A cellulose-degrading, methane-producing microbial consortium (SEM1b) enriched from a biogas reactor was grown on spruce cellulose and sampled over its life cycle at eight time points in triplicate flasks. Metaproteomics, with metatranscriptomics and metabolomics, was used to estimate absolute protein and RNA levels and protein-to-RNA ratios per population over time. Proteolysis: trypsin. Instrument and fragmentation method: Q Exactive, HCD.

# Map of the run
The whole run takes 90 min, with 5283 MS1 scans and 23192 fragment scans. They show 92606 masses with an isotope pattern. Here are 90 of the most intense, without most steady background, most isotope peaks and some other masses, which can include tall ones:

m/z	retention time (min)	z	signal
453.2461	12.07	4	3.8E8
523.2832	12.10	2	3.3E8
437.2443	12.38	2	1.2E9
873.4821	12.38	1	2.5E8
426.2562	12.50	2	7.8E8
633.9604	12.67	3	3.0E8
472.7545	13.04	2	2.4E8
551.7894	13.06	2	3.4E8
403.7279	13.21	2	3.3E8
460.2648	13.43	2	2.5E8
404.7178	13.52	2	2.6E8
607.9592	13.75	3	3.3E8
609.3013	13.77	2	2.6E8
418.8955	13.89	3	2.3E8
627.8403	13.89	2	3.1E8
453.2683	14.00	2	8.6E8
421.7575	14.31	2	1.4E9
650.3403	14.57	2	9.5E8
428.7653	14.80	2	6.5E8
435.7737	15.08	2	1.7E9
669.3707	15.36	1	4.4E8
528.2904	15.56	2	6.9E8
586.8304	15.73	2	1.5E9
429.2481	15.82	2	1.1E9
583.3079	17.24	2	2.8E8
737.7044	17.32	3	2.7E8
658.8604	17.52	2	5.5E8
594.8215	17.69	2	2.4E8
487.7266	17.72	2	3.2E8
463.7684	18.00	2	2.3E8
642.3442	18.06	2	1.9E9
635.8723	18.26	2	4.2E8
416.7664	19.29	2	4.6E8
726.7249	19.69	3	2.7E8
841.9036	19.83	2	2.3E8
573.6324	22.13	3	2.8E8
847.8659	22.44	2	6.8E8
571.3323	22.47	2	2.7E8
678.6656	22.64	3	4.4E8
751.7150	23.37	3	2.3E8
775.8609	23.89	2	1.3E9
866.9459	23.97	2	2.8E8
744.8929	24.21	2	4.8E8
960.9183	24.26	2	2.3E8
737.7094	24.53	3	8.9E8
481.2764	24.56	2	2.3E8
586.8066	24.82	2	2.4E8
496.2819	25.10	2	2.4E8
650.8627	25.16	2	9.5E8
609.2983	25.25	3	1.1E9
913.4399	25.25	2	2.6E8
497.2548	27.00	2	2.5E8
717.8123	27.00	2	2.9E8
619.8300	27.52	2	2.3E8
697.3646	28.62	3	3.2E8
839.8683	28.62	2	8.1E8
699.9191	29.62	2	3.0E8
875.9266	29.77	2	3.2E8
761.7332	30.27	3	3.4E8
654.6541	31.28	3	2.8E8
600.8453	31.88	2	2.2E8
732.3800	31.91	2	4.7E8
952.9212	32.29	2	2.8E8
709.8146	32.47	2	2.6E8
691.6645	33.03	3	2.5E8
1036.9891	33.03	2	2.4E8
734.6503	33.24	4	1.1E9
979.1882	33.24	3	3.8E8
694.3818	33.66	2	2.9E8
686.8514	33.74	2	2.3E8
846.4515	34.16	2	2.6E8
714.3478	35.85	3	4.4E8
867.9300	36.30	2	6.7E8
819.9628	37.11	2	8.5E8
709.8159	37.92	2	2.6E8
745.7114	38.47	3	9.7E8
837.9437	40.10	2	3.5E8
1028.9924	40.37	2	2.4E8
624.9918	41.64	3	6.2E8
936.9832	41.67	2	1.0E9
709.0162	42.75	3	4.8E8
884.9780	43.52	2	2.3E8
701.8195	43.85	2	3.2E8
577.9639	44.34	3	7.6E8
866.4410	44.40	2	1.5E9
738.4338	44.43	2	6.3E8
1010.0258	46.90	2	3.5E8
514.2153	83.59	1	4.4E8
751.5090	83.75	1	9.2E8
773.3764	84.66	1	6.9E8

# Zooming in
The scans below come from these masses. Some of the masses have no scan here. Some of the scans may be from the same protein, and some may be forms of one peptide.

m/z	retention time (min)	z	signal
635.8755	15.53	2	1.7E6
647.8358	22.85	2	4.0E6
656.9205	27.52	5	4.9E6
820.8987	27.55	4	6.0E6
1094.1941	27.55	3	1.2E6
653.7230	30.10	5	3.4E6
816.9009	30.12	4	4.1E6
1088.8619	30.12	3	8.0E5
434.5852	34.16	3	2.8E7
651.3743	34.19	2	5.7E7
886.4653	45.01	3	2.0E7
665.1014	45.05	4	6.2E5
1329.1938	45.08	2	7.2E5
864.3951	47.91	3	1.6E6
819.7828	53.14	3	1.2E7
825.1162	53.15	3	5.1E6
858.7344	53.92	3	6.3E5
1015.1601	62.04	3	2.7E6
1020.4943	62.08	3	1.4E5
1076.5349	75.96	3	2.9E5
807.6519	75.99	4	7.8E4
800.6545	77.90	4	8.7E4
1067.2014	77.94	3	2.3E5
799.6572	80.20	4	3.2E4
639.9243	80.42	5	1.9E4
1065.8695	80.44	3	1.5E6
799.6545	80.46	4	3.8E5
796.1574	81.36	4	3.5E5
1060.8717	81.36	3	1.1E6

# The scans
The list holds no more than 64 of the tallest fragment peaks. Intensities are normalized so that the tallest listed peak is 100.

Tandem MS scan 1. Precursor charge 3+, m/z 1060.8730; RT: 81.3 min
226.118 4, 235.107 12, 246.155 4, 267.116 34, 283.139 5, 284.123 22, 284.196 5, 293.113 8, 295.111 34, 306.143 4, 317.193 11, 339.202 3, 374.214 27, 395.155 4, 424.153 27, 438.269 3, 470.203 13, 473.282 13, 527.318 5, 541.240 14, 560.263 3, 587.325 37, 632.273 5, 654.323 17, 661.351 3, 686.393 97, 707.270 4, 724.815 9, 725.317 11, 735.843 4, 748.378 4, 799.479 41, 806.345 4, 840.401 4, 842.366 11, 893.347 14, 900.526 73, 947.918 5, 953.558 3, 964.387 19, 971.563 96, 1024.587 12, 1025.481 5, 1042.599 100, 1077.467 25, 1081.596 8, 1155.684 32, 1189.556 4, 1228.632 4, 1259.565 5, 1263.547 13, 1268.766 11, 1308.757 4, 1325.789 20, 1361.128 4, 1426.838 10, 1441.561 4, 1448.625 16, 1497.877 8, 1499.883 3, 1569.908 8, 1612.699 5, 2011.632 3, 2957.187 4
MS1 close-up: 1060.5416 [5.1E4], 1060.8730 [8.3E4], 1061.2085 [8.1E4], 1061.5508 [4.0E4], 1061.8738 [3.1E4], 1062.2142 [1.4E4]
Best match: MYEPADWALWNAYAATGLLAATIVNVGAAR as its M+1 isotope
Conf.: 0.99
Source protein: Methyl-coenzyme M reductase II subunit beta (mrtB, P21111, Methanothermobacter thermautotrophicus)
Peak identities: 235.107 [int(AY)], 246.155 [y2], 267.116 [a2], 284.123 [int(PAD)], 284.196 [int(GLL)], 293.113 [int(YE)], 295.111 [b2], 306.143 [int(AYA)], 317.193 [y3], 374.214 [y4], 424.153 [b3], 470.203 [int(PADW)], 473.282 [y5], 541.240 [int(PADWA)], 587.325 [y6], 654.323 [int(PADWAL)], 686.393 [y7], 707.270 [b6], 799.479 [y8], 893.347 [b7], 900.526 [y9], 953.558 [y10-H2O], 964.387 [b8], 971.563 [y10], 1024.587 [y11-H2O], 1042.599 [y11], 1077.467 [b9], 1155.684 [y12], 1263.547 [b10], 1268.766 [y13], 1308.757 [y14-NH3], 1325.789 [y14], 1426.838 [y15], 1448.625 [b12], 1497.877 [y16]

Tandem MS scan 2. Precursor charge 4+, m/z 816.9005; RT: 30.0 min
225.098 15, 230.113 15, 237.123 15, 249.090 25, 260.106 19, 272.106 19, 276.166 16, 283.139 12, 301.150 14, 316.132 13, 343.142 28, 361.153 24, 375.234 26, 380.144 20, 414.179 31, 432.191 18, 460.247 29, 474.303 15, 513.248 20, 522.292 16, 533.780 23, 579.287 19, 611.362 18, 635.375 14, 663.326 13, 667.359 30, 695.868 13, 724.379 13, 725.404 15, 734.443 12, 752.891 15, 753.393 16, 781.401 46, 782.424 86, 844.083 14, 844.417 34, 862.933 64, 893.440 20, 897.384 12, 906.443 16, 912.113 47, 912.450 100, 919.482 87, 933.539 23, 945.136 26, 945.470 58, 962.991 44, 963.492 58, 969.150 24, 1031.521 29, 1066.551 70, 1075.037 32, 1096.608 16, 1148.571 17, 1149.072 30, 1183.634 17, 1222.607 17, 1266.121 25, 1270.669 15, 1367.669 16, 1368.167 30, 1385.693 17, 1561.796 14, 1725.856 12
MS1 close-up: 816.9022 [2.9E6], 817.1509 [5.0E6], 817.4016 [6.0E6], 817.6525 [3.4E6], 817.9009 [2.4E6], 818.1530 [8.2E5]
Best match: AMGTAVGFSFFSHSIYGGGGPGIFHGNHVVTR
Conf.: 0.99
Source protein: Methyl-coenzyme M reductase II subunit beta (mrtB, P21111, Methanothermobacter thermautotrophicus)
Peak identities: 225.098 [int(SH)], 230.113 [int(GTA)], 260.106 [b3], 276.166 [y2], 343.142 [b4-H2O], 361.153 [b4], 375.234 [y3], 414.179 [b5-H2O], 432.191 [b5], 460.247 [y8++], 474.303 [y4], 513.248 [b6-H2O], 533.780 [y9++], 611.362 [y5], 667.359 [y12++], 695.868 [y13++], 724.379 [y14++], 725.404 [y6], 752.891 [y15++], 753.393 [y15++ isotope], 781.401 [y16++], 782.424 [y7], 844.083 [y24+++], 844.417 [y24+++ isotope], 862.933 [y17++], 912.113 [y26+++], 912.450 [y26+++ isotope], 919.482 [y8], 945.136 [y27+++], 945.470 [y27+++ isotope], 962.991 [y19++], 963.492 [y19++ isotope], 1031.521 [y20++], 1066.551 [y9], 1075.037 [y21++], 1148.571 [y22++], 1149.072 [y22++ isotope], 1367.669 [y26++], 1368.167 [y26++ isotope], 1561.796 [y16]

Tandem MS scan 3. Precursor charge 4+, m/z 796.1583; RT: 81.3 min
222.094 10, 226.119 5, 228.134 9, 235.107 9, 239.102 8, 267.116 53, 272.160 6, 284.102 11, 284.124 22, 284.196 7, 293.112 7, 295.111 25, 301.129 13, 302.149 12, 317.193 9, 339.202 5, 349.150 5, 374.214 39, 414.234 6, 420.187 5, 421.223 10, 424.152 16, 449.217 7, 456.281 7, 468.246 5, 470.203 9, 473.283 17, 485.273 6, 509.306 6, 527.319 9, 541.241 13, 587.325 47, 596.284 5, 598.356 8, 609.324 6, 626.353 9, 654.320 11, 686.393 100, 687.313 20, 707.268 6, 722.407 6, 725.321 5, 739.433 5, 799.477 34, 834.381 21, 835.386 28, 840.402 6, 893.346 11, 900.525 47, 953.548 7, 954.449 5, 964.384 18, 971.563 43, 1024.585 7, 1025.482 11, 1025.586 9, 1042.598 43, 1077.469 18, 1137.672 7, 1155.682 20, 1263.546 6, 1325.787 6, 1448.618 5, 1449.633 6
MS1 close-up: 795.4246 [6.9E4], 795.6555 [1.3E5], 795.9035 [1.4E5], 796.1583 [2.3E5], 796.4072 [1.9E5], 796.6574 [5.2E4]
Best match: MYEPADWALWNAYAATGLLAATIVNVGAAR as its M+2 isotope
Conf.: 0.98
Source protein: Methyl-coenzyme M reductase II subunit beta (mrtB, P21111, Methanothermobacter thermautotrophicus)
Peak identities: 228.134 [int(VGA)], 235.107 [int(AY)], 267.116 [a2], 272.160 [int(TGL)], 284.124 [int(PAD)], 284.196 [int(GLL)], 293.112 [int(YE)], 295.111 [b2], 301.129 [int(WN)], 317.193 [y3], 349.150 [int(NAY)], 374.214 [y4], 420.187 [int(NAYA)], 424.152 [b3], 470.203 [int(PADW)], 473.283 [y5], 541.241 [int(PADWA)], 587.325 [y6], 654.320 [int(PADWAL)], 686.393 [y7], 707.268 [b6], 799.477 [y8], 893.346 [b7], 900.525 [y9], 953.548 [y10-H2O], 964.384 [b8], 971.563 [y10], 1024.585 [y11-H2O], 1025.586 [y11-H2O isotope], 1042.598 [y11], 1077.469 [b9], 1137.672 [y12-H2O], 1155.682 [y12], 1263.546 [b10], 1325.787 [y14], 1448.618 [b12], 1449.633 [b12 isotope]

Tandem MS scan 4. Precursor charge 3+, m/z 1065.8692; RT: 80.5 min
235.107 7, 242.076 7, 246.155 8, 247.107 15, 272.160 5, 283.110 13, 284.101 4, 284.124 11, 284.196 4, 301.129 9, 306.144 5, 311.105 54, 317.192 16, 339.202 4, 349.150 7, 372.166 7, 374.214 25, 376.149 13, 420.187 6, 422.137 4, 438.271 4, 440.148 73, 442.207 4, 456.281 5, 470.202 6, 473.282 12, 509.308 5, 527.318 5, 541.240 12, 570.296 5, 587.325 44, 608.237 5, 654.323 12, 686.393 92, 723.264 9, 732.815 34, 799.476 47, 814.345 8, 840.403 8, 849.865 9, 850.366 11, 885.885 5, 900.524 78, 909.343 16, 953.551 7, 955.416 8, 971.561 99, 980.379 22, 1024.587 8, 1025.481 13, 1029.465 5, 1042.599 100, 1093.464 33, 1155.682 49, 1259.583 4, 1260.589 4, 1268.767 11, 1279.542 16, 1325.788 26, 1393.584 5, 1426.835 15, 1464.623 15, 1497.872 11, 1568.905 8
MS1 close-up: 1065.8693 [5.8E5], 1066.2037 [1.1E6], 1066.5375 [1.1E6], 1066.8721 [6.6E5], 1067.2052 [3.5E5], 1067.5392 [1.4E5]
Best match: M[Oxidation]YEPADWALWNAYAATGLLAATIVNVGAAR
Conf.: 0.99
Source protein: Methyl-coenzyme M reductase II subunit beta (mrtB, P21111, Methanothermobacter thermautotrophicus)
Peak identities: 235.107 [int(AY)], 246.155 [y2], 247.107 [b2-CH4SO], 272.160 [int(TGL)], 283.110 [a2], 284.124 [int(PAD)], 284.196 [int(GLL)], 301.129 [int(WN)], 306.144 [int(AYA)], 311.105 [b2], 317.192 [y3], 349.150 [int(NAY)], 372.166 [int(WNA)], 374.214 [y4], 376.149 [b3-CH4SO], 420.187 [int(NAYA)], 422.137 [b3-H2O], 440.148 [b3], 470.202 [int(PADW)], 473.282 [y5], 541.240 [int(PADWA)], 570.296 [y6-NH3], 587.325 [y6], 608.237 [b5], 654.323 [int(PADWAL)], 686.393 [y7], 723.264 [b6], 799.476 [y8], 900.524 [y9], 909.343 [b7], 953.551 [y10-H2O], 971.561 [y10], 980.379 [b8], 1024.587 [y11-H2O], 1029.465 [b9-CH4SO], 1042.599 [y11], 1093.464 [b9], 1155.682 [y12], 1268.767 [y13], 1279.542 [b10], 1325.788 [y14], 1393.584 [b11], 1426.835 [y15], 1464.623 [b12], 1497.872 [y16], 1568.905 [y17]

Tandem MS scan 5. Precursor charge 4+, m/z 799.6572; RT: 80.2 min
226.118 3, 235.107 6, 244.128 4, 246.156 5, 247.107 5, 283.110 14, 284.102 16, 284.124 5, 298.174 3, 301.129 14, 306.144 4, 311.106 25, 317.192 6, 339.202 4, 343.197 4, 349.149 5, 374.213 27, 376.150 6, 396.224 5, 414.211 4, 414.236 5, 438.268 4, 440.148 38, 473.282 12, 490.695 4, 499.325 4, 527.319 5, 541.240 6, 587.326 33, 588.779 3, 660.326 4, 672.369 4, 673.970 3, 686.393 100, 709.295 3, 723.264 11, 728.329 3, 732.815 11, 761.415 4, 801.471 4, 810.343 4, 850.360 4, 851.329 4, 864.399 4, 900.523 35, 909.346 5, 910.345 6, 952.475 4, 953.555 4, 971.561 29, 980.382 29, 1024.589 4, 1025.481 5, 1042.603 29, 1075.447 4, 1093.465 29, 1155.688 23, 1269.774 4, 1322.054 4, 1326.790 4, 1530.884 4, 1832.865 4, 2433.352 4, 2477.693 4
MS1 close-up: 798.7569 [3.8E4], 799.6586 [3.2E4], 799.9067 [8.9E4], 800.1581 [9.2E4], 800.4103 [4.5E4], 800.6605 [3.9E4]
The same neutral mass as scan 4, at another charge and at about the same time. Recurring here: that scan's y4, y5, y6, y7, y9, y10, y11 and y12.
Best match: M[Oxidation]YEPADWALWNAYAATGLLAATIVNVGAAR
Conf.: 0.99
Source protein: Methyl-coenzyme M reductase II subunit beta (mrtB, P21111, Methanothermobacter thermautotrophicus)
Peak identities: 226.118 [int(AAT-H2O)], 235.107 [int(AY)], 244.128 [int(AAT)], 246.156 [y2], 247.107 [b2-CH4SO], 283.110 [a2], 284.124 [int(PAD)], 301.129 [int(WN)], 306.144 [int(AYA)], 311.106 [b2], 317.192 [y3], 343.197 [int(ATGL)], 349.149 [int(NAY)], 374.213 [y4], 376.150 [b3-CH4SO], 414.211 [int(LWN)], 440.148 [b3], 473.282 [y5], 541.240 [int(PADWA)], 587.326 [y6], 686.393 [y7], 723.264 [b6], 900.523 [y9], 909.346 [b7], 910.345 [b7 isotope], 953.555 [y10-H2O], 971.561 [y10], 980.382 [b8], 1024.589 [y11-H2O], 1042.603 [y11], 1075.447 [b9-H2O], 1093.465 [b9], 1155.688 [y12]

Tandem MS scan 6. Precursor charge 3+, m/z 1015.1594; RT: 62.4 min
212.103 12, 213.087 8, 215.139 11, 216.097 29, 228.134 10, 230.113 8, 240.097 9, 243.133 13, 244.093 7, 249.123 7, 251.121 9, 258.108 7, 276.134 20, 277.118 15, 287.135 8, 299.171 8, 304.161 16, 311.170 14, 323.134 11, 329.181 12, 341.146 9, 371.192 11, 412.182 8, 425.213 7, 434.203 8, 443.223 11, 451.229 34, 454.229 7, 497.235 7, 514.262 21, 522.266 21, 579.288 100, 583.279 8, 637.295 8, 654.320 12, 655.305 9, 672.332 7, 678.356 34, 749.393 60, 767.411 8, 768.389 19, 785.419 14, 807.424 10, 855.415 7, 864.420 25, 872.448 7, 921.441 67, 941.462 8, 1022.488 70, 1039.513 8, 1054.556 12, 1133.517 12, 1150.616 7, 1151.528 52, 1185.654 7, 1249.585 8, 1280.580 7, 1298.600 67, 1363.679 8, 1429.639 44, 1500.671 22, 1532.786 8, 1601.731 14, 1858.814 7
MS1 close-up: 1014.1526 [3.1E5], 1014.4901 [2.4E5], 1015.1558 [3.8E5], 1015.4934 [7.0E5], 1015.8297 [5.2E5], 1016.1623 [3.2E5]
Best match: NTLNASALSSILEQTAMFETGDAVGAFER
Conf.: 0.99
Source protein: Methyl-coenzyme M reductase II subunit beta (mrtB, P21111, Methanothermobacter thermautotrophicus)
Peak identities: 212.103 [int(QT-H2O)], 215.139 [int(TL)], 216.097 [b2], 228.134 [int(LN)], 230.113 [int(QT)], 240.097 [int(EQ-H2O)], 243.133 [int(LE)], 244.093 [int(GDA)], 249.123 [int(FE-CO)], 258.108 [int(EQ)], 276.134 [int(GAF)], 277.118 [int(FE)], 287.135 [y2-NH3], 299.171 [int(LNA)], 304.161 [y2], 311.170 [b3-H2O], 329.181 [b3], 371.192 [int(LEQ)], 425.213 [b4-H2O], 434.203 [y3-NH3], 443.223 [b4], 451.229 [y3], 497.235 [b5-NH3], 514.262 [b5], 522.266 [y4], 579.288 [y5], 583.279 [b6-H2O], 654.320 [b7-H2O], 655.305 [b7-NH3], 672.332 [b7], 678.356 [y6], 749.393 [y7], 768.389 [b8-NH3], 785.419 [b8], 855.415 [b9-NH3], 864.420 [y8], 872.448 [b9], 921.441 [y9], 941.462 [b10-H2O], 1022.488 [y10], 1054.556 [b11-H2O], 1133.517 [y11-H2O], 1151.528 [y11], 1185.654 [b12], 1280.580 [y12-H2O], 1298.600 [y12], 1429.639 [y13], 1500.671 [y14], 1601.731 [y15], 1858.814 [y17]

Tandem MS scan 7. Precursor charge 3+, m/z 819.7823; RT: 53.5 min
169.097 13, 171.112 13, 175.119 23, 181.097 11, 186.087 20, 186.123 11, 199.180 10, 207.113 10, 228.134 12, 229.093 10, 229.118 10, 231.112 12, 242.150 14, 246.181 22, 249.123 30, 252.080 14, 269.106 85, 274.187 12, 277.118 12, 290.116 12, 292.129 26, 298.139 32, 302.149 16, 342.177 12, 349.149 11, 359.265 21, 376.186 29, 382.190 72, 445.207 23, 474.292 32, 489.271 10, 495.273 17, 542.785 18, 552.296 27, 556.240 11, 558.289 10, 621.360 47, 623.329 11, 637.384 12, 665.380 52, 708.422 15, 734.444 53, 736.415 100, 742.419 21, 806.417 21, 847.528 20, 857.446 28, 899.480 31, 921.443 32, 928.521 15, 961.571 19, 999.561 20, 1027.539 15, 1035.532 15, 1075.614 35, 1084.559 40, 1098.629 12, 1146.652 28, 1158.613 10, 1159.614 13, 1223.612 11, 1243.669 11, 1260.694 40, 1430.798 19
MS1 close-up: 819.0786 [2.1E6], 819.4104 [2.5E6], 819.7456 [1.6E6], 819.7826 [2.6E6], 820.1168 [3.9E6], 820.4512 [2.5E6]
Best match: MHLLGLAYQGLNANNLLFDLVK
Conf.: 0.99
Source protein: Methyl-coenzyme M reductase II subunit beta (mrtB, P21111, Methanothermobacter thermautotrophicus)
Peak identities: 171.112 [int(LG)], 186.087 [int(QG)], 228.134 [int(LN)], 229.093 [int(NN)], 229.118 [int(DL)], 242.150 [int(GLA)], 246.181 [y2], 269.106 [b2], 292.129 [int(YQ)], 342.177 [int(NNL)], 349.149 [int(YQG)], 359.265 [y3], 376.186 [int(LFD)], 382.190 [b3], 474.292 [y4], 489.271 [int(LLFD)], 495.273 [b4], 542.785 [b10++], 552.296 [b5], 621.360 [y5], 637.384 [a6], 665.380 [b6], 708.422 [a7], 734.444 [y6], 736.415 [b7], 847.528 [y7], 899.480 [b8], 961.571 [y8], 1027.539 [b9], 1075.614 [y9], 1084.559 [b10], 1146.652 [y10], 1243.669 [y11-NH3], 1260.694 [y11], 1430.798 [y13]

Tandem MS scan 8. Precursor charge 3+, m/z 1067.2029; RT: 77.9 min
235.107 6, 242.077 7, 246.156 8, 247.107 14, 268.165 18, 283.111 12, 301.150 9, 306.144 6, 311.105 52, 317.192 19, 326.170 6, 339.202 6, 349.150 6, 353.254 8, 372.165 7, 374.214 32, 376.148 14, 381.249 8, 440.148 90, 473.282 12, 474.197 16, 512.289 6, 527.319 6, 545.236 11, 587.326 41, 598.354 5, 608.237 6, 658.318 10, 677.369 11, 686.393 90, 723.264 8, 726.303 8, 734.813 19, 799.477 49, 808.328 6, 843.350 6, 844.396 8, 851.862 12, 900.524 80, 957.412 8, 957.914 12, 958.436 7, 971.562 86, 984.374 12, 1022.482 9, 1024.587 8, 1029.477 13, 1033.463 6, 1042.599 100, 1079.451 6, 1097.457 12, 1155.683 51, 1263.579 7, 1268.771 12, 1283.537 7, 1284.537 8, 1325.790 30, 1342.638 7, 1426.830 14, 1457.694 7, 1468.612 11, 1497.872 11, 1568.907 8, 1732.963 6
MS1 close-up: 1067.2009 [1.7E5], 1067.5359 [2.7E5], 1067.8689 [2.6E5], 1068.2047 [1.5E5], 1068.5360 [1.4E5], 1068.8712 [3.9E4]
Against scan 5, this peptide measures about 3.99 Da heavier. Shared peaks include that scan's y4, y5, y6, y7, y9, y10, y11 and y12. Moved by the same mass: that scan's b8 to 984.374, b9 to 1097.457.
Best match: M[Oxidation]YEPADW[Trp->Kynurenin]ALWNAYAATGLLAATIVNVGAAR
Conf.: 0.90
Source protein: Methyl-coenzyme M reductase II subunit beta (mrtB, P21111, Methanothermobacter thermautotrophicus)
Peak identities: 235.107 [int(AY)], 246.156 [y2], 247.107 [b2-CH4SO], 283.111 [a2], 301.150 [int(AATG)], 306.144 [int(AYA)], 311.105 [b2], 317.192 [y3], 349.150 [int(NAY)], 372.165 [int(WNA)], 374.214 [y4], 376.148 [b3-CH4SO], 440.148 [b3], 473.282 [y5], 474.197 [int(PADW[Trp->Kynurenin])], 545.236 [int(PADW[Trp->Kynurenin]A)], 587.326 [y6], 608.237 [b5], 658.318 [int(PADW[Trp->Kynurenin]AL)], 686.393 [y7], 723.264 [b6], 799.477 [y8], 900.524 [y9], 971.562 [y10], 984.374 [b8], 1024.587 [y11-H2O], 1033.463 [b9-CH4SO], 1042.599 [y11], 1079.451 [b9-H2O], 1097.457 [b9], 1155.683 [y12], 1268.771 [y13], 1283.537 [b10], 1284.537 [b10 isotope], 1325.790 [y14], 1426.830 [y15], 1468.612 [b12], 1497.872 [y16], 1568.907 [y17]

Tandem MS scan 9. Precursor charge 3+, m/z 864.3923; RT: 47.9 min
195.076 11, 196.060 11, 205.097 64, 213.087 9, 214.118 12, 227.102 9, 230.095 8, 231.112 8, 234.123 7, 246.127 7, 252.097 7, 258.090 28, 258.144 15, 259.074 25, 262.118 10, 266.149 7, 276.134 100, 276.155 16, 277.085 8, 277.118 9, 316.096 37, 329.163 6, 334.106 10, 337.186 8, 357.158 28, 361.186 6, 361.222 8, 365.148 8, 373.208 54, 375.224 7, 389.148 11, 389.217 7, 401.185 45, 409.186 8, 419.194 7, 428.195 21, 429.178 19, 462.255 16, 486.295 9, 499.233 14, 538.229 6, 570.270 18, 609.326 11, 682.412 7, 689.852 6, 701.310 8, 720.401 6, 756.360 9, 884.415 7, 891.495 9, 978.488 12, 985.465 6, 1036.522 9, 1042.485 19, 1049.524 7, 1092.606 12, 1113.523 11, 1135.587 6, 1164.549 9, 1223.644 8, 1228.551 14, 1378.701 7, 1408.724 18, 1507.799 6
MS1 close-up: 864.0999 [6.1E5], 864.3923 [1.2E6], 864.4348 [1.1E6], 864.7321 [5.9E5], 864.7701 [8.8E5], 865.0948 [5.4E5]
Best match: GFALPC[Carbamidomethyl]VAAAMC[Carbamidomethyl]LDAGTQM[Oxidation]FSVEK as its M+1 isotope
Conf.: 0.90
Source protein: Methyl-coenzyme M reductase II subunit beta (mrtB, P21111, Methanothermobacter thermautotrophicus)
Peak identities: 205.097 [b2], 214.118 [int(AAA)], 258.144 [y2-H2O], 276.134 [b3], 276.155 [y2], 357.158 [int(PC[Carbamidomethyl]V)], 361.222 [a4], 375.224 [y3], 389.148 [int(C[Carbamidomethyl]LD)], 389.217 [b4], 428.195 [int(PC[Carbamidomethyl]VA)], 462.255 [y4], 499.233 [int(PC[Carbamidomethyl]VAA)], 570.270 [int(PC[Carbamidomethyl]VAAA)], 609.326 [y5], 756.360 [y6], 884.415 [y7], 978.488 [y9-CH4SO], 985.465 [y8], 1042.485 [y9], 1049.524 [y10-CH4SO], 1113.523 [y10], 1164.549 [y11-CH4SO], 1228.551 [y11]

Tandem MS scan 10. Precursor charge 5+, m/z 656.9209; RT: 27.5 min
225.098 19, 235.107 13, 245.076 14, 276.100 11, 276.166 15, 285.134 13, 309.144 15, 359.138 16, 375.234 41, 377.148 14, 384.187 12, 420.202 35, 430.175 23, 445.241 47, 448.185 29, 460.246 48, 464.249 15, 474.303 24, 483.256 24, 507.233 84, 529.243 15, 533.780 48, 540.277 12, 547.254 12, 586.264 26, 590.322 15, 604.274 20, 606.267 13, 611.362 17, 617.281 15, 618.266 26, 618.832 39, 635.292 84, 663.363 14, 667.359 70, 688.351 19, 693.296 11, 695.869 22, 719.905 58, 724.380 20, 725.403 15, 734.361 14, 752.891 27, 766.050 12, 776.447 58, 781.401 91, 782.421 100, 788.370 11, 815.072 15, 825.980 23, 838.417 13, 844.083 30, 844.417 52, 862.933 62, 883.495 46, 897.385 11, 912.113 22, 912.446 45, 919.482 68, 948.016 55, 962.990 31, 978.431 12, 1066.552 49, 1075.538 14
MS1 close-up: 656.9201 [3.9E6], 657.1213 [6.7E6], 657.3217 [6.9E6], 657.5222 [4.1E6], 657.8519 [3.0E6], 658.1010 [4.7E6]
Against scan 2, the neutral mass is about 16.00 Da heavier. Shared peaks include scan 2's y13++, y14++, y15++, y16++, y17++, y19++, y24+++ and y26+++. Moved by the same mass: that scan's b3 to 276.100, b4 to 377.148, b5 to 448.185.
Best match: AM[Oxidation]GTAVGFSFFSHSIYGGGGPGIFHGNHVVTR
Conf.: 0.99
Source protein: Methyl-coenzyme M reductase II subunit beta (mrtB, P21111, Methanothermobacter thermautotrophicus)
Peak identities: 225.098 [int(SH)], 235.107 [int(FS)], 276.100 [b3], 276.166 [y2], 285.134 [int(FH)], 359.138 [b4-H2O], 375.234 [y3], 377.148 [b4], 384.187 [b5-CH4SO], 430.175 [b5-H2O], 445.241 [y12+++], 448.185 [b5], 460.246 [y8++], 464.249 [y13+++], 474.303 [y4], 483.256 [y14+++], 529.243 [b6-H2O], 533.780 [y9++], 540.277 [b7-CH4SO], 547.254 [b6], 586.264 [b7-H2O], 590.322 [y10++], 604.274 [b7], 611.362 [y5], 618.832 [y11++], 667.359 [y12++], 695.869 [y13++], 724.380 [y14++], 725.403 [y6], 752.891 [y15++], 766.050 [y22+++], 781.401 [y16++], 782.421 [y7], 815.072 [y23+++], 844.083 [y24+++], 844.417 [y24+++ isotope], 862.933 [y17++], 912.113 [y26+++], 912.446 [y26+++ isotope], 919.482 [y8], 962.990 [y19++], 1066.552 [y9]
Probably co-isolated: LKQELDKHGIYLIVDEVQSGMGR, 4+, precursor 657.85. Ions: 420.202 [y4], 507.233 [y5], 635.292 [y6], 734.361 [y7], 978.431 [y9]

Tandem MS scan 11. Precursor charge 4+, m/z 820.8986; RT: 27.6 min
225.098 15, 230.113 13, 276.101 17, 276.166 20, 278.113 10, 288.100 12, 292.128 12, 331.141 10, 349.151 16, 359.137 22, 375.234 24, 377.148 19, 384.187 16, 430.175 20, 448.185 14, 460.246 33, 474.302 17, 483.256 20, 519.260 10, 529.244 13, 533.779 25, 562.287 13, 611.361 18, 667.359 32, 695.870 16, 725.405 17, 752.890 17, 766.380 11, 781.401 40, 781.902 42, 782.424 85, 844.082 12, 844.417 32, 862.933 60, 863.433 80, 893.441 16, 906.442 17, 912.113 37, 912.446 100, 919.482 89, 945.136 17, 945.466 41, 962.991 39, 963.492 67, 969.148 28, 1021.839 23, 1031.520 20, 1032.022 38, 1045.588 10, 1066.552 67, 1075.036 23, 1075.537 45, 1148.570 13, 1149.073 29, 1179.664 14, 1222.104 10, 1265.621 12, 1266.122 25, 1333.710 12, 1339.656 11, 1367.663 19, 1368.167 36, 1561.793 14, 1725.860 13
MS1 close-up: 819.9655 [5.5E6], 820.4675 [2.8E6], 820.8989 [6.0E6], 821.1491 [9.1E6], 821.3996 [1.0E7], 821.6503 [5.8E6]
The same neutral mass as scan 10, in a different charge state and at about the same time. The peaks in common include scan 10's y13++, y14+++, y15++, y16++, y17++, y19++, y24+++ and y26+++.
Best match: AM[Oxidation]GTAVGFSFFSHSIYGGGGPGIFHGNHVVTR
Conf.: 0.99
Source protein: Methyl-coenzyme M reductase II subunit beta (mrtB, P21111, Methanothermobacter thermautotrophicus)
Peak identities: 225.098 [int(SH)], 230.113 [int(GTA)], 276.101 [b3], 276.166 [y2], 278.113 [int(YGG)], 292.128 [int(GFS)], 349.151 [a4], 359.137 [b4-H2O], 375.234 [y3], 377.148 [b4], 384.187 [b5-CH4SO], 430.175 [b5-H2O], 448.185 [b5], 460.246 [y8++], 474.302 [y4], 483.256 [y14+++], 529.244 [b6-H2O], 533.779 [y9++], 611.361 [y5], 667.359 [y12++], 695.870 [y13++], 725.405 [y6], 752.890 [y15++], 766.380 [y30++++], 781.401 [y16++], 781.902 [y16++ isotope], 782.424 [y7], 844.082 [y24+++], 844.417 [y24+++ isotope], 862.933 [y17++], 863.433 [y17++ isotope], 912.113 [y26+++], 912.446 [y26+++ isotope], 919.482 [y8], 945.136 [y27+++], 945.466 [y27+++ isotope], 962.991 [y19++], 963.492 [y19++ isotope], 1031.520 [y20++], 1032.022 [y20++ isotope], 1066.552 [y9], 1075.036 [y21++], 1075.537 [y21++ isotope], 1148.570 [y22++], 1149.073 [y22++ isotope], 1222.104 [y23++], 1265.621 [y24++], 1266.122 [y24++ isotope], 1333.710 [y12], 1367.663 [y26++], 1368.167 [y26++ isotope], 1561.793 [y16]

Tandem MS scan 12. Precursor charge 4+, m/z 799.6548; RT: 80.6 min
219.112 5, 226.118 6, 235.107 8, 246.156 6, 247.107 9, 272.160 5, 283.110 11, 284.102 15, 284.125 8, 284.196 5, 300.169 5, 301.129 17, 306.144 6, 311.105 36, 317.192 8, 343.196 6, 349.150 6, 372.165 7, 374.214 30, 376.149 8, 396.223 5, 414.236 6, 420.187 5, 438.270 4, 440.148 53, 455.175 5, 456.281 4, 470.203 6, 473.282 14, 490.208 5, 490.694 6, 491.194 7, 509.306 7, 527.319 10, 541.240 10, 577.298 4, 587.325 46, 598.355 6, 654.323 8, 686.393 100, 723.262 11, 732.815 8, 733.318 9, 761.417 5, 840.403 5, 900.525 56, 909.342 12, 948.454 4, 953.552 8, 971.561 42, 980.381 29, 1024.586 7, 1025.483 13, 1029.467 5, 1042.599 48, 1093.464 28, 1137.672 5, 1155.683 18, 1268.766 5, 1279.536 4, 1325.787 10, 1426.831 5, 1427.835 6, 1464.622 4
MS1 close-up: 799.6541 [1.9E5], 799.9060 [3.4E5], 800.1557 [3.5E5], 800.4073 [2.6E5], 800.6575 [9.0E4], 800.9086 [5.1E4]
The same neutral mass as scan 4, at another charge and at about the same time. The peaks in common include scan 4's y7, y9, y10, y11, y12, y13, y14 and y15.
Best match: M[Oxidation]YEPADWALWNAYAATGLLAATIVNVGAAR
Conf.: 0.99
Source protein: Methyl-coenzyme M reductase II subunit beta (mrtB, P21111, Methanothermobacter thermautotrophicus)
Peak identities: 235.107 [int(AY)], 246.156 [y2], 247.107 [b2-CH4SO], 272.160 [int(TGL)], 283.110 [a2], 284.125 [int(PAD)], 284.196 [int(GLL)], 300.169 [y3-NH3], 301.129 [int(WN)], 306.144 [int(AYA)], 311.105 [b2], 317.192 [y3], 343.196 [int(ATGL)], 349.150 [int(NAY)], 372.165 [int(WNA)], 374.214 [y4], 376.149 [b3-CH4SO], 420.187 [int(NAYA)], 440.148 [b3], 470.203 [int(PADW)], 473.282 [y5], 541.240 [int(PADWA)], 587.325 [y6], 654.323 [int(PADWAL)], 686.393 [y7], 723.262 [b6], 900.525 [y9], 909.342 [b7], 953.552 [y10-H2O], 971.561 [y10], 980.381 [b8], 1024.586 [y11-H2O], 1029.467 [b9-CH4SO], 1042.599 [y11], 1093.464 [b9], 1137.672 [y12-H2O], 1155.683 [y12], 1268.766 [y13], 1279.536 [b10], 1325.787 [y14], 1426.831 [y15], 1427.835 [y15 isotope], 1464.622 [b12]

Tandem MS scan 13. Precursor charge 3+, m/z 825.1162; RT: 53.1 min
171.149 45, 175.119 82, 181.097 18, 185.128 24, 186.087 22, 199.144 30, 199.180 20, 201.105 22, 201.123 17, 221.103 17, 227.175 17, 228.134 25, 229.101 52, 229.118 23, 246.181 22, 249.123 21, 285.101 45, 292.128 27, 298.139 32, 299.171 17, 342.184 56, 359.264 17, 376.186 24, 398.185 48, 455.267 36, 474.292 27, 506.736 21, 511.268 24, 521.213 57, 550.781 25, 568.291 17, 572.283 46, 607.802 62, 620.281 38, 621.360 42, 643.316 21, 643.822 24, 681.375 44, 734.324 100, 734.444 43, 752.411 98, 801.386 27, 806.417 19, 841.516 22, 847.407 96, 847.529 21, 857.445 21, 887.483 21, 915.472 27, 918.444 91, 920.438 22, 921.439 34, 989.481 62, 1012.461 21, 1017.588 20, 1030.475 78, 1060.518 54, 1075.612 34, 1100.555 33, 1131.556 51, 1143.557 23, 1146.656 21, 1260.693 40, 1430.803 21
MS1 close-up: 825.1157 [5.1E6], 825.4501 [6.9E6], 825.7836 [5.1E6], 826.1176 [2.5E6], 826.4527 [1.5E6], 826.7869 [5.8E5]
Compared with scan 7, this peptide measures about 16.00 Da heavier. Shared peaks include that scan's y4, y5, y6, y7, y9, y10, y11 and y13. Moved by the same mass: scan 7's b2 to 285.101, b3 to 398.185, b4 to 511.268, b5 to 568.291, b6 to 681.375.
Best match: M[Oxidation]HLLGLAYQGLNANNLLFDLVK
Conf.: 0.99
Source protein: Methyl-coenzyme M reductase II subunit beta (mrtB, P21111, Methanothermobacter thermautotrophicus)
Peak identities: 221.103 [b2-CH4SO], 246.181 [y2], 285.101 [b2], 299.171 [int(QGL)], 359.264 [y3], 376.186 [int(LFD)], 398.185 [b3], 474.292 [y4], 511.268 [b4], 550.781 [b10++], 568.291 [b5], 621.360 [y5], 681.375 [b6], 734.444 [y6], 752.411 [b7], 847.529 [y7], 887.483 [a8], 915.472 [b8], 1075.612 [y9], 1100.555 [b10], 1146.656 [y10], 1260.693 [y11], 1430.803 [y13]

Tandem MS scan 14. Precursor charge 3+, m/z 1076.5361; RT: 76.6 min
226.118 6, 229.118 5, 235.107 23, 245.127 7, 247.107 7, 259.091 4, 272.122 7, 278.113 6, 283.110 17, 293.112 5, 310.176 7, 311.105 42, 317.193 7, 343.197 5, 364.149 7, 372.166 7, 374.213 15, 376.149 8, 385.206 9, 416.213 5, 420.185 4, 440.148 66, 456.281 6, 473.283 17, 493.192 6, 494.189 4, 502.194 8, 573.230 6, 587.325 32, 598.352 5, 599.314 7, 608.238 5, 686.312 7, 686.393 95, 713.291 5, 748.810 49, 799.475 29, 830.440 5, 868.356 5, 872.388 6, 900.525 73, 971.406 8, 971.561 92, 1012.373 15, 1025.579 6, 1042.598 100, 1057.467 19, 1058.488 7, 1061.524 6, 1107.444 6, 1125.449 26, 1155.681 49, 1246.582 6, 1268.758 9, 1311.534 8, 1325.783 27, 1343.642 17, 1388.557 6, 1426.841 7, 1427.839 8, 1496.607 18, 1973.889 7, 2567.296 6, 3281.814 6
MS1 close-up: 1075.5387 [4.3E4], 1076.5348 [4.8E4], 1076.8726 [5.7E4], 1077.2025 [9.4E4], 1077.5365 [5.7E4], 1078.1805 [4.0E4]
Compared with scan 5, the neutral mass is about 31.99 Da heavier. Recurring here: scan 5's y4, y5, y6, y7, y9, y10, y11 and y12. Moved by the same mass: that scan's b8 to 1012.373, b9 to 1125.449.
Best match: M[Oxidation]YEPADW[Dioxidation]ALWNAYAATGLLAATIVNVGAAR
Conf.: 0.85
Source protein: Methyl-coenzyme M reductase II subunit beta (mrtB, P21111, Methanothermobacter thermautotrophicus)
Peak identities: 235.107 [int(AY)], 247.107 [b2-CH4SO], 283.110 [a2], 293.112 [int(YE)], 311.105 [b2], 317.193 [y3], 343.197 [int(ATGL)], 372.166 [int(WNA)], 374.213 [y4], 376.149 [b3-CH4SO], 420.185 [int(NAYA)], 440.148 [b3], 473.283 [y5], 502.194 [int(PADW[Dioxidation])], 573.230 [int(PADW[Dioxidation]A)], 587.325 [y6], 608.238 [b5], 686.312 [int(PADW[Dioxidation]AL)], 686.393 [y7], 799.475 [y8], 900.525 [y9], 971.561 [y10], 1012.373 [b8], 1025.579 [y11-NH3], 1042.598 [y11], 1107.444 [b9-H2O], 1125.449 [b9], 1155.681 [y12], 1268.758 [y13], 1311.534 [b10], 1325.783 [y14], 1426.841 [y15], 1427.839 [y15 isotope], 1496.607 [b12]

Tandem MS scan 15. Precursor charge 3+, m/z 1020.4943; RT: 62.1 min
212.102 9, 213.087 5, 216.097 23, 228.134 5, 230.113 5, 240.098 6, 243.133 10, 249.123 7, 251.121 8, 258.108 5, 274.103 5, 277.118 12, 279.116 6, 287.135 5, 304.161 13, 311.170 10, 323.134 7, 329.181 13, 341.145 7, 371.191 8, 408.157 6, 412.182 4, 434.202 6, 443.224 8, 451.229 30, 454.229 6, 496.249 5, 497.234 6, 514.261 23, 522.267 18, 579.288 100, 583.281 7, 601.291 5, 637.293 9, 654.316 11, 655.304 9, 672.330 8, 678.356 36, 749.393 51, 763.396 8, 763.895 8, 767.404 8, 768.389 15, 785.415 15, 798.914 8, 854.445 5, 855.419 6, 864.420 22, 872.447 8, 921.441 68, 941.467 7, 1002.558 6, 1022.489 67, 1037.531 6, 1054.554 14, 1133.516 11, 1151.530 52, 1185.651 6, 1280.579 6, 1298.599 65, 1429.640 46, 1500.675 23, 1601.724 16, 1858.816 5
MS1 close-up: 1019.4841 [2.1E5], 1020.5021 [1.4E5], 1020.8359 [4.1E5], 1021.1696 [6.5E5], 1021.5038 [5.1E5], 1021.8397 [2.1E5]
Against scan 6, this peptide measures about 16.00 Da heavier. Recurring here: scan 6's y5, y6, y7, y8, y9, y10, y11 and y12.
Best match: NTLNASALSSILEQTAM[Oxidation]FETGDAVGAFER
Conf.: 0.99
Source protein: Methyl-coenzyme M reductase II subunit beta (mrtB, P21111, Methanothermobacter thermautotrophicus)
Peak identities: 212.102 [int(QT-H2O)], 216.097 [b2], 228.134 [int(LN)], 230.113 [int(QT)], 240.098 [int(EQ-H2O)], 243.133 [int(LE)], 249.123 [int(FE-CO)], 258.108 [int(EQ)], 274.103 [int(TGD)], 277.118 [int(FE)], 287.135 [y2-NH3], 304.161 [y2], 311.170 [b3-H2O], 329.181 [b3], 371.191 [int(LEQ)], 434.202 [y3-NH3], 443.224 [b4], 451.229 [y3], 496.249 [b5-H2O], 497.234 [b5-NH3], 514.261 [b5], 522.267 [y4], 579.288 [y5], 583.281 [b6-H2O], 601.291 [b6], 654.316 [b7-H2O], 655.304 [b7-NH3], 672.330 [b7], 678.356 [y6], 749.393 [y7], 767.404 [b8-H2O], 768.389 [b8-NH3], 785.415 [b8], 855.419 [b9-NH3], 864.420 [y8], 872.447 [b9], 921.441 [y9], 941.467 [b10-H2O], 1022.489 [y10], 1054.554 [b11-H2O], 1133.516 [y11-H2O], 1151.530 [y11], 1185.651 [b12], 1280.579 [y12-H2O], 1298.599 [y12]

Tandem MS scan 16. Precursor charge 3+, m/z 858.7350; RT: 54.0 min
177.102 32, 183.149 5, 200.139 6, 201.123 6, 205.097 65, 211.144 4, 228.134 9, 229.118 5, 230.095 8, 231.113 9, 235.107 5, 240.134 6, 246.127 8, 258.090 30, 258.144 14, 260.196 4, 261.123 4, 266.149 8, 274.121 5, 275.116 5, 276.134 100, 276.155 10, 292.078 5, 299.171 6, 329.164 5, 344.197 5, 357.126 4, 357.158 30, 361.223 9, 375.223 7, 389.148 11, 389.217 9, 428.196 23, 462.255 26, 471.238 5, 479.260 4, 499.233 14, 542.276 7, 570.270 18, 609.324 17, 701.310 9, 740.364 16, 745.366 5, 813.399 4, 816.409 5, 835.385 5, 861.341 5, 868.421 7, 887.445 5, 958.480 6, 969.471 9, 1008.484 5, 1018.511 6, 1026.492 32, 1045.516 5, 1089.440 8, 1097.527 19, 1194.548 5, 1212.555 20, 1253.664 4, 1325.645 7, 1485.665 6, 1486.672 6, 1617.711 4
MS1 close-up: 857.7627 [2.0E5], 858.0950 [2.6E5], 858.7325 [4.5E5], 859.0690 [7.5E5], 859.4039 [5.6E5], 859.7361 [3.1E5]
Best match: GFALPC[Carbamidomethyl]VAAAMC[Carbamidomethyl]LDAGTQMFSVEK
Conf.: 0.99
Source protein: Methyl-coenzyme M reductase II subunit beta (mrtB, P21111, Methanothermobacter thermautotrophicus)
Peak identities: 177.102 [a2], 183.149 [int(LP-CO)], 201.123 [int(LD-CO)], 205.097 [b2], 211.144 [int(LP)], 229.118 [int(LD)], 230.095 [int(PC[Carbamidomethyl]-CO)], 235.107 [int(FS)], 246.127 [int(C[Carbamidomethyl]L-CO)], 258.090 [int(PC[Carbamidomethyl])], 258.144 [y2-H2O], 274.121 [int(C[Carbamidomethyl]L)], 276.134 [b3], 276.155 [y2], 292.078 [int(MC[Carbamidomethyl])], 357.158 [int(PC[Carbamidomethyl]V)], 361.223 [a4], 375.223 [y3], 389.148 [int(C[Carbamidomethyl]LD)], 389.217 [b4], 428.196 [int(PC[Carbamidomethyl]VA)], 462.255 [y4], 499.233 [int(PC[Carbamidomethyl]VAA)], 570.270 [int(PC[Carbamidomethyl]VAAA)], 609.324 [y5], 740.364 [y6], 745.366 [b7], 816.409 [b8], 868.421 [y7], 887.445 [b9], 958.480 [b10], 969.471 [y8], 1008.484 [y9-H2O], 1026.492 [y9], 1097.527 [y10], 1194.548 [y11-H2O], 1212.555 [y11], 1325.645 [y12], 1485.665 [y13], 1486.672 [y13 isotope]

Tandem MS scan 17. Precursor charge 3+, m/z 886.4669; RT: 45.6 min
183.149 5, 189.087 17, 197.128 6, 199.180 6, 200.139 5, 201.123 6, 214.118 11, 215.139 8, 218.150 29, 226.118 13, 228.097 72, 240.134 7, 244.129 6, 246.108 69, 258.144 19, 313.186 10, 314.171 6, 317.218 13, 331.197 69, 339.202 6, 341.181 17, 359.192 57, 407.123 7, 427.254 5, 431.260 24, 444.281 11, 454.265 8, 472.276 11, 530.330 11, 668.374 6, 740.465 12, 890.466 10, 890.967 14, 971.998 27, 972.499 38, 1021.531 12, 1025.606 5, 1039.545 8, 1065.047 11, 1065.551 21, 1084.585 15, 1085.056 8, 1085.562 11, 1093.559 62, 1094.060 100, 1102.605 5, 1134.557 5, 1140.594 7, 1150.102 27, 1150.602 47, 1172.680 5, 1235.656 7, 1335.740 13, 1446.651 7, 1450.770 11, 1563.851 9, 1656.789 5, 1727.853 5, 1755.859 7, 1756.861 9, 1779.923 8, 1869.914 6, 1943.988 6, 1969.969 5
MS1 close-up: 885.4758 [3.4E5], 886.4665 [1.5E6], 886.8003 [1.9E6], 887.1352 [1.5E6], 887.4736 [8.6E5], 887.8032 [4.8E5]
Best match: TSGLIGSVYSEIDYFREPIVNVAK
Conf.: 0.99
Source protein: Methyl-coenzyme M reductase II subunit beta (mrtB, P21111, Methanothermobacter thermautotrophicus)
Peak identities: 189.087 [b2], 200.139 [y2-H2O], 201.123 [y2-NH3], 214.118 [int(VN)], 218.150 [y2], 226.118 [int(GSV-H2O)], 228.097 [b3-H2O], 240.134 [int(SGL-H2O)], 244.129 [int(GSV)], 246.108 [b3], 258.144 [int(SGL)], 313.186 [int(VNV)], 317.218 [y3], 331.197 [a4], 341.181 [b4-H2O], 359.192 [b4], 431.260 [y4], 444.281 [a5], 454.265 [b5-H2O], 472.276 [b5], 530.330 [y5], 668.374 [y11++], 740.465 [y7], 890.466 [y15++], 890.967 [y15++ isotope], 971.998 [y16++], 972.499 [y16++ isotope], 1021.531 [y17++], 1025.606 [y9], 1065.047 [y18++], 1065.551 [y18++ isotope], 1093.559 [y19++], 1094.060 [y19++ isotope], 1150.102 [y20++], 1150.602 [y20++ isotope], 1172.680 [y10], 1335.740 [y11], 1450.770 [y12], 1563.851 [y13], 1779.923 [y15]

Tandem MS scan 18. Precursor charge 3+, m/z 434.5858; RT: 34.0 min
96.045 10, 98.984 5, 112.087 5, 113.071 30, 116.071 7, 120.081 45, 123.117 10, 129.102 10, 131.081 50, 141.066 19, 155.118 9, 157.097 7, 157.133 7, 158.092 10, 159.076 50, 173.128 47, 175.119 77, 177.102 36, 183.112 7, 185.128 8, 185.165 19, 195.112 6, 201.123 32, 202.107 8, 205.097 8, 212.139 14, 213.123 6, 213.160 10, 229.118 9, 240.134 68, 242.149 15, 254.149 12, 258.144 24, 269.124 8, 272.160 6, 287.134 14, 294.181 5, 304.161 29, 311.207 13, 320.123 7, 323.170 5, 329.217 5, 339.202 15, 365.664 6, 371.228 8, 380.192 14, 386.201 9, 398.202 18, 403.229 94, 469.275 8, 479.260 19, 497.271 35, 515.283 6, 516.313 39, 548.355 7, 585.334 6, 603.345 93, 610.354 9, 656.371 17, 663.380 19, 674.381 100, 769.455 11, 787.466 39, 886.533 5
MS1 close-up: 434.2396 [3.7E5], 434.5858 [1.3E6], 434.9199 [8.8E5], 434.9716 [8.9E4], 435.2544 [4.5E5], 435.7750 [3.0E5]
Best match: GTVGTVIASLVER
Conf.: 0.99
Source protein: Methyl-coenzyme M reductase II subunit beta (mrtB, P21111, Methanothermobacter thermautotrophicus)
Peak identities: 112.087 [imm(R-NH3)], 129.102 [int(VG-CO)], 131.081 [a2], 141.066 [b2-H2O], 157.097 [int(VG)], 157.133 [int(IA-CO)], 158.092 [y1-NH3], 159.076 [b2], 173.128 [int(TV-CO)], 175.119 [y1], 183.112 [int(TV-H2O)], 185.128 [int(IA)], 185.165 [int(VI-CO)], 201.123 [int(TV)], 213.160 [int(VI)], 229.118 [int(VE)], 240.134 [b3-H2O], 254.149 [int(IAS-H2O)], 258.144 [b3], 272.160 [int(IAS)], 287.134 [y2-NH3], 304.161 [y2], 371.228 [int(GTVI)], 386.201 [y3-NH3], 398.202 [b5-H2O], 403.229 [y3], 497.271 [b6-H2O], 515.283 [b6], 516.313 [y4], 585.334 [y5-H2O], 603.345 [y5], 610.354 [b7-H2O], 656.371 [y6-H2O], 674.381 [y6], 769.455 [y7-H2O], 787.466 [y7], 886.533 [y8]

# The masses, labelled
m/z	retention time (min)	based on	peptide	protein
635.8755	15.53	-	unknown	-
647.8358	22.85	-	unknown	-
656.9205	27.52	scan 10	AM[Oxidation]GTAVGFSFFSHSIYGGGGPGIFHGNHVVTR	mrtB
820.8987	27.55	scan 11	AM[Oxidation]GTAVGFSFFSHSIYGGGGPGIFHGNHVVTR	mrtB
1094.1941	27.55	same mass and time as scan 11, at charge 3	AM[Oxidation]GTAVGFSFFSHSIYGGGGPGIFHGNHVVTR	mrtB
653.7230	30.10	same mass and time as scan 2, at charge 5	AMGTAVGFSFFSHSIYGGGGPGIFHGNHVVTR	mrtB
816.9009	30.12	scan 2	AMGTAVGFSFFSHSIYGGGGPGIFHGNHVVTR	mrtB
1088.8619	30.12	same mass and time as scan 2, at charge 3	AMGTAVGFSFFSHSIYGGGGPGIFHGNHVVTR	mrtB
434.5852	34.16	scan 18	GTVGTVIASLVER	mrtB
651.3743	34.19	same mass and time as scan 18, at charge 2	GTVGTVIASLVER	mrtB
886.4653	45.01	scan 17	TSGLIGSVYSEIDYFREPIVNVAK	mrtB
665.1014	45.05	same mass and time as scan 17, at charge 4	TSGLIGSVYSEIDYFREPIVNVAK	mrtB
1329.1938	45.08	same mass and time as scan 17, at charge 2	TSGLIGSVYSEIDYFREPIVNVAK	mrtB
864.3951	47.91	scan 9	GFALPC[Carbamidomethyl]VAAAMC[Carbamidomethyl]LDAGTQM[Oxidation]FSVEK as its M+1 isotope	mrtB
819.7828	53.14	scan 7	MHLLGLAYQGLNANNLLFDLVK	mrtB
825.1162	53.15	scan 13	M[Oxidation]HLLGLAYQGLNANNLLFDLVK	mrtB
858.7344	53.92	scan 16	GFALPC[Carbamidomethyl]VAAAMC[Carbamidomethyl]LDAGTQMFSVEK	mrtB
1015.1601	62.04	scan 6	NTLNASALSSILEQTAMFETGDAVGAFER	mrtB
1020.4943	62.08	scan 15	NTLNASALSSILEQTAM[Oxidation]FETGDAVGAFER	mrtB
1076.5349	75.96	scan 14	M[Oxidation]YEPADW[Dioxidation]ALWNAYAATGLLAATIVNVGAAR	mrtB
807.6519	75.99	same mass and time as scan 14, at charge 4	M[Oxidation]YEPADW[Dioxidation]ALWNAYAATGLLAATIVNVGAAR	mrtB
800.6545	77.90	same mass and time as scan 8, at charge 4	M[Oxidation]YEPADW[Trp->Kynurenin]ALWNAYAATGLLAATIVNVGAAR	mrtB
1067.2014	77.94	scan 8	M[Oxidation]YEPADW[Trp->Kynurenin]ALWNAYAATGLLAATIVNVGAAR	mrtB
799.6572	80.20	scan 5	M[Oxidation]YEPADWALWNAYAATGLLAATIVNVGAAR	mrtB
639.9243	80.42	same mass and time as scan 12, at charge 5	M[Oxidation]YEPADWALWNAYAATGLLAATIVNVGAAR	mrtB
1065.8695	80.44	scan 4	M[Oxidation]YEPADWALWNAYAATGLLAATIVNVGAAR	mrtB
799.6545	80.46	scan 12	M[Oxidation]YEPADWALWNAYAATGLLAATIVNVGAAR	mrtB
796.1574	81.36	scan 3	MYEPADWALWNAYAATGLLAATIVNVGAAR as its M+2 isotope	mrtB
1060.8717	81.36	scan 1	MYEPADWALWNAYAATGLLAATIVNVGAAR as its M+1 isotope	mrtB

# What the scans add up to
- Scans 1, 2, 3, 4, 5, 6, 7, 8, 9, 10, 11, 12, 13, 14, 15, 16, 17 and 18: 7 peptides of Methyl-coenzyme M reductase II subunit beta (mrtB, P21111, Methanothermobacter thermautotrophicus). These scans cover residues 207-257, 262-274, 293-322, 352-383 and 387-434 of its 443 residues.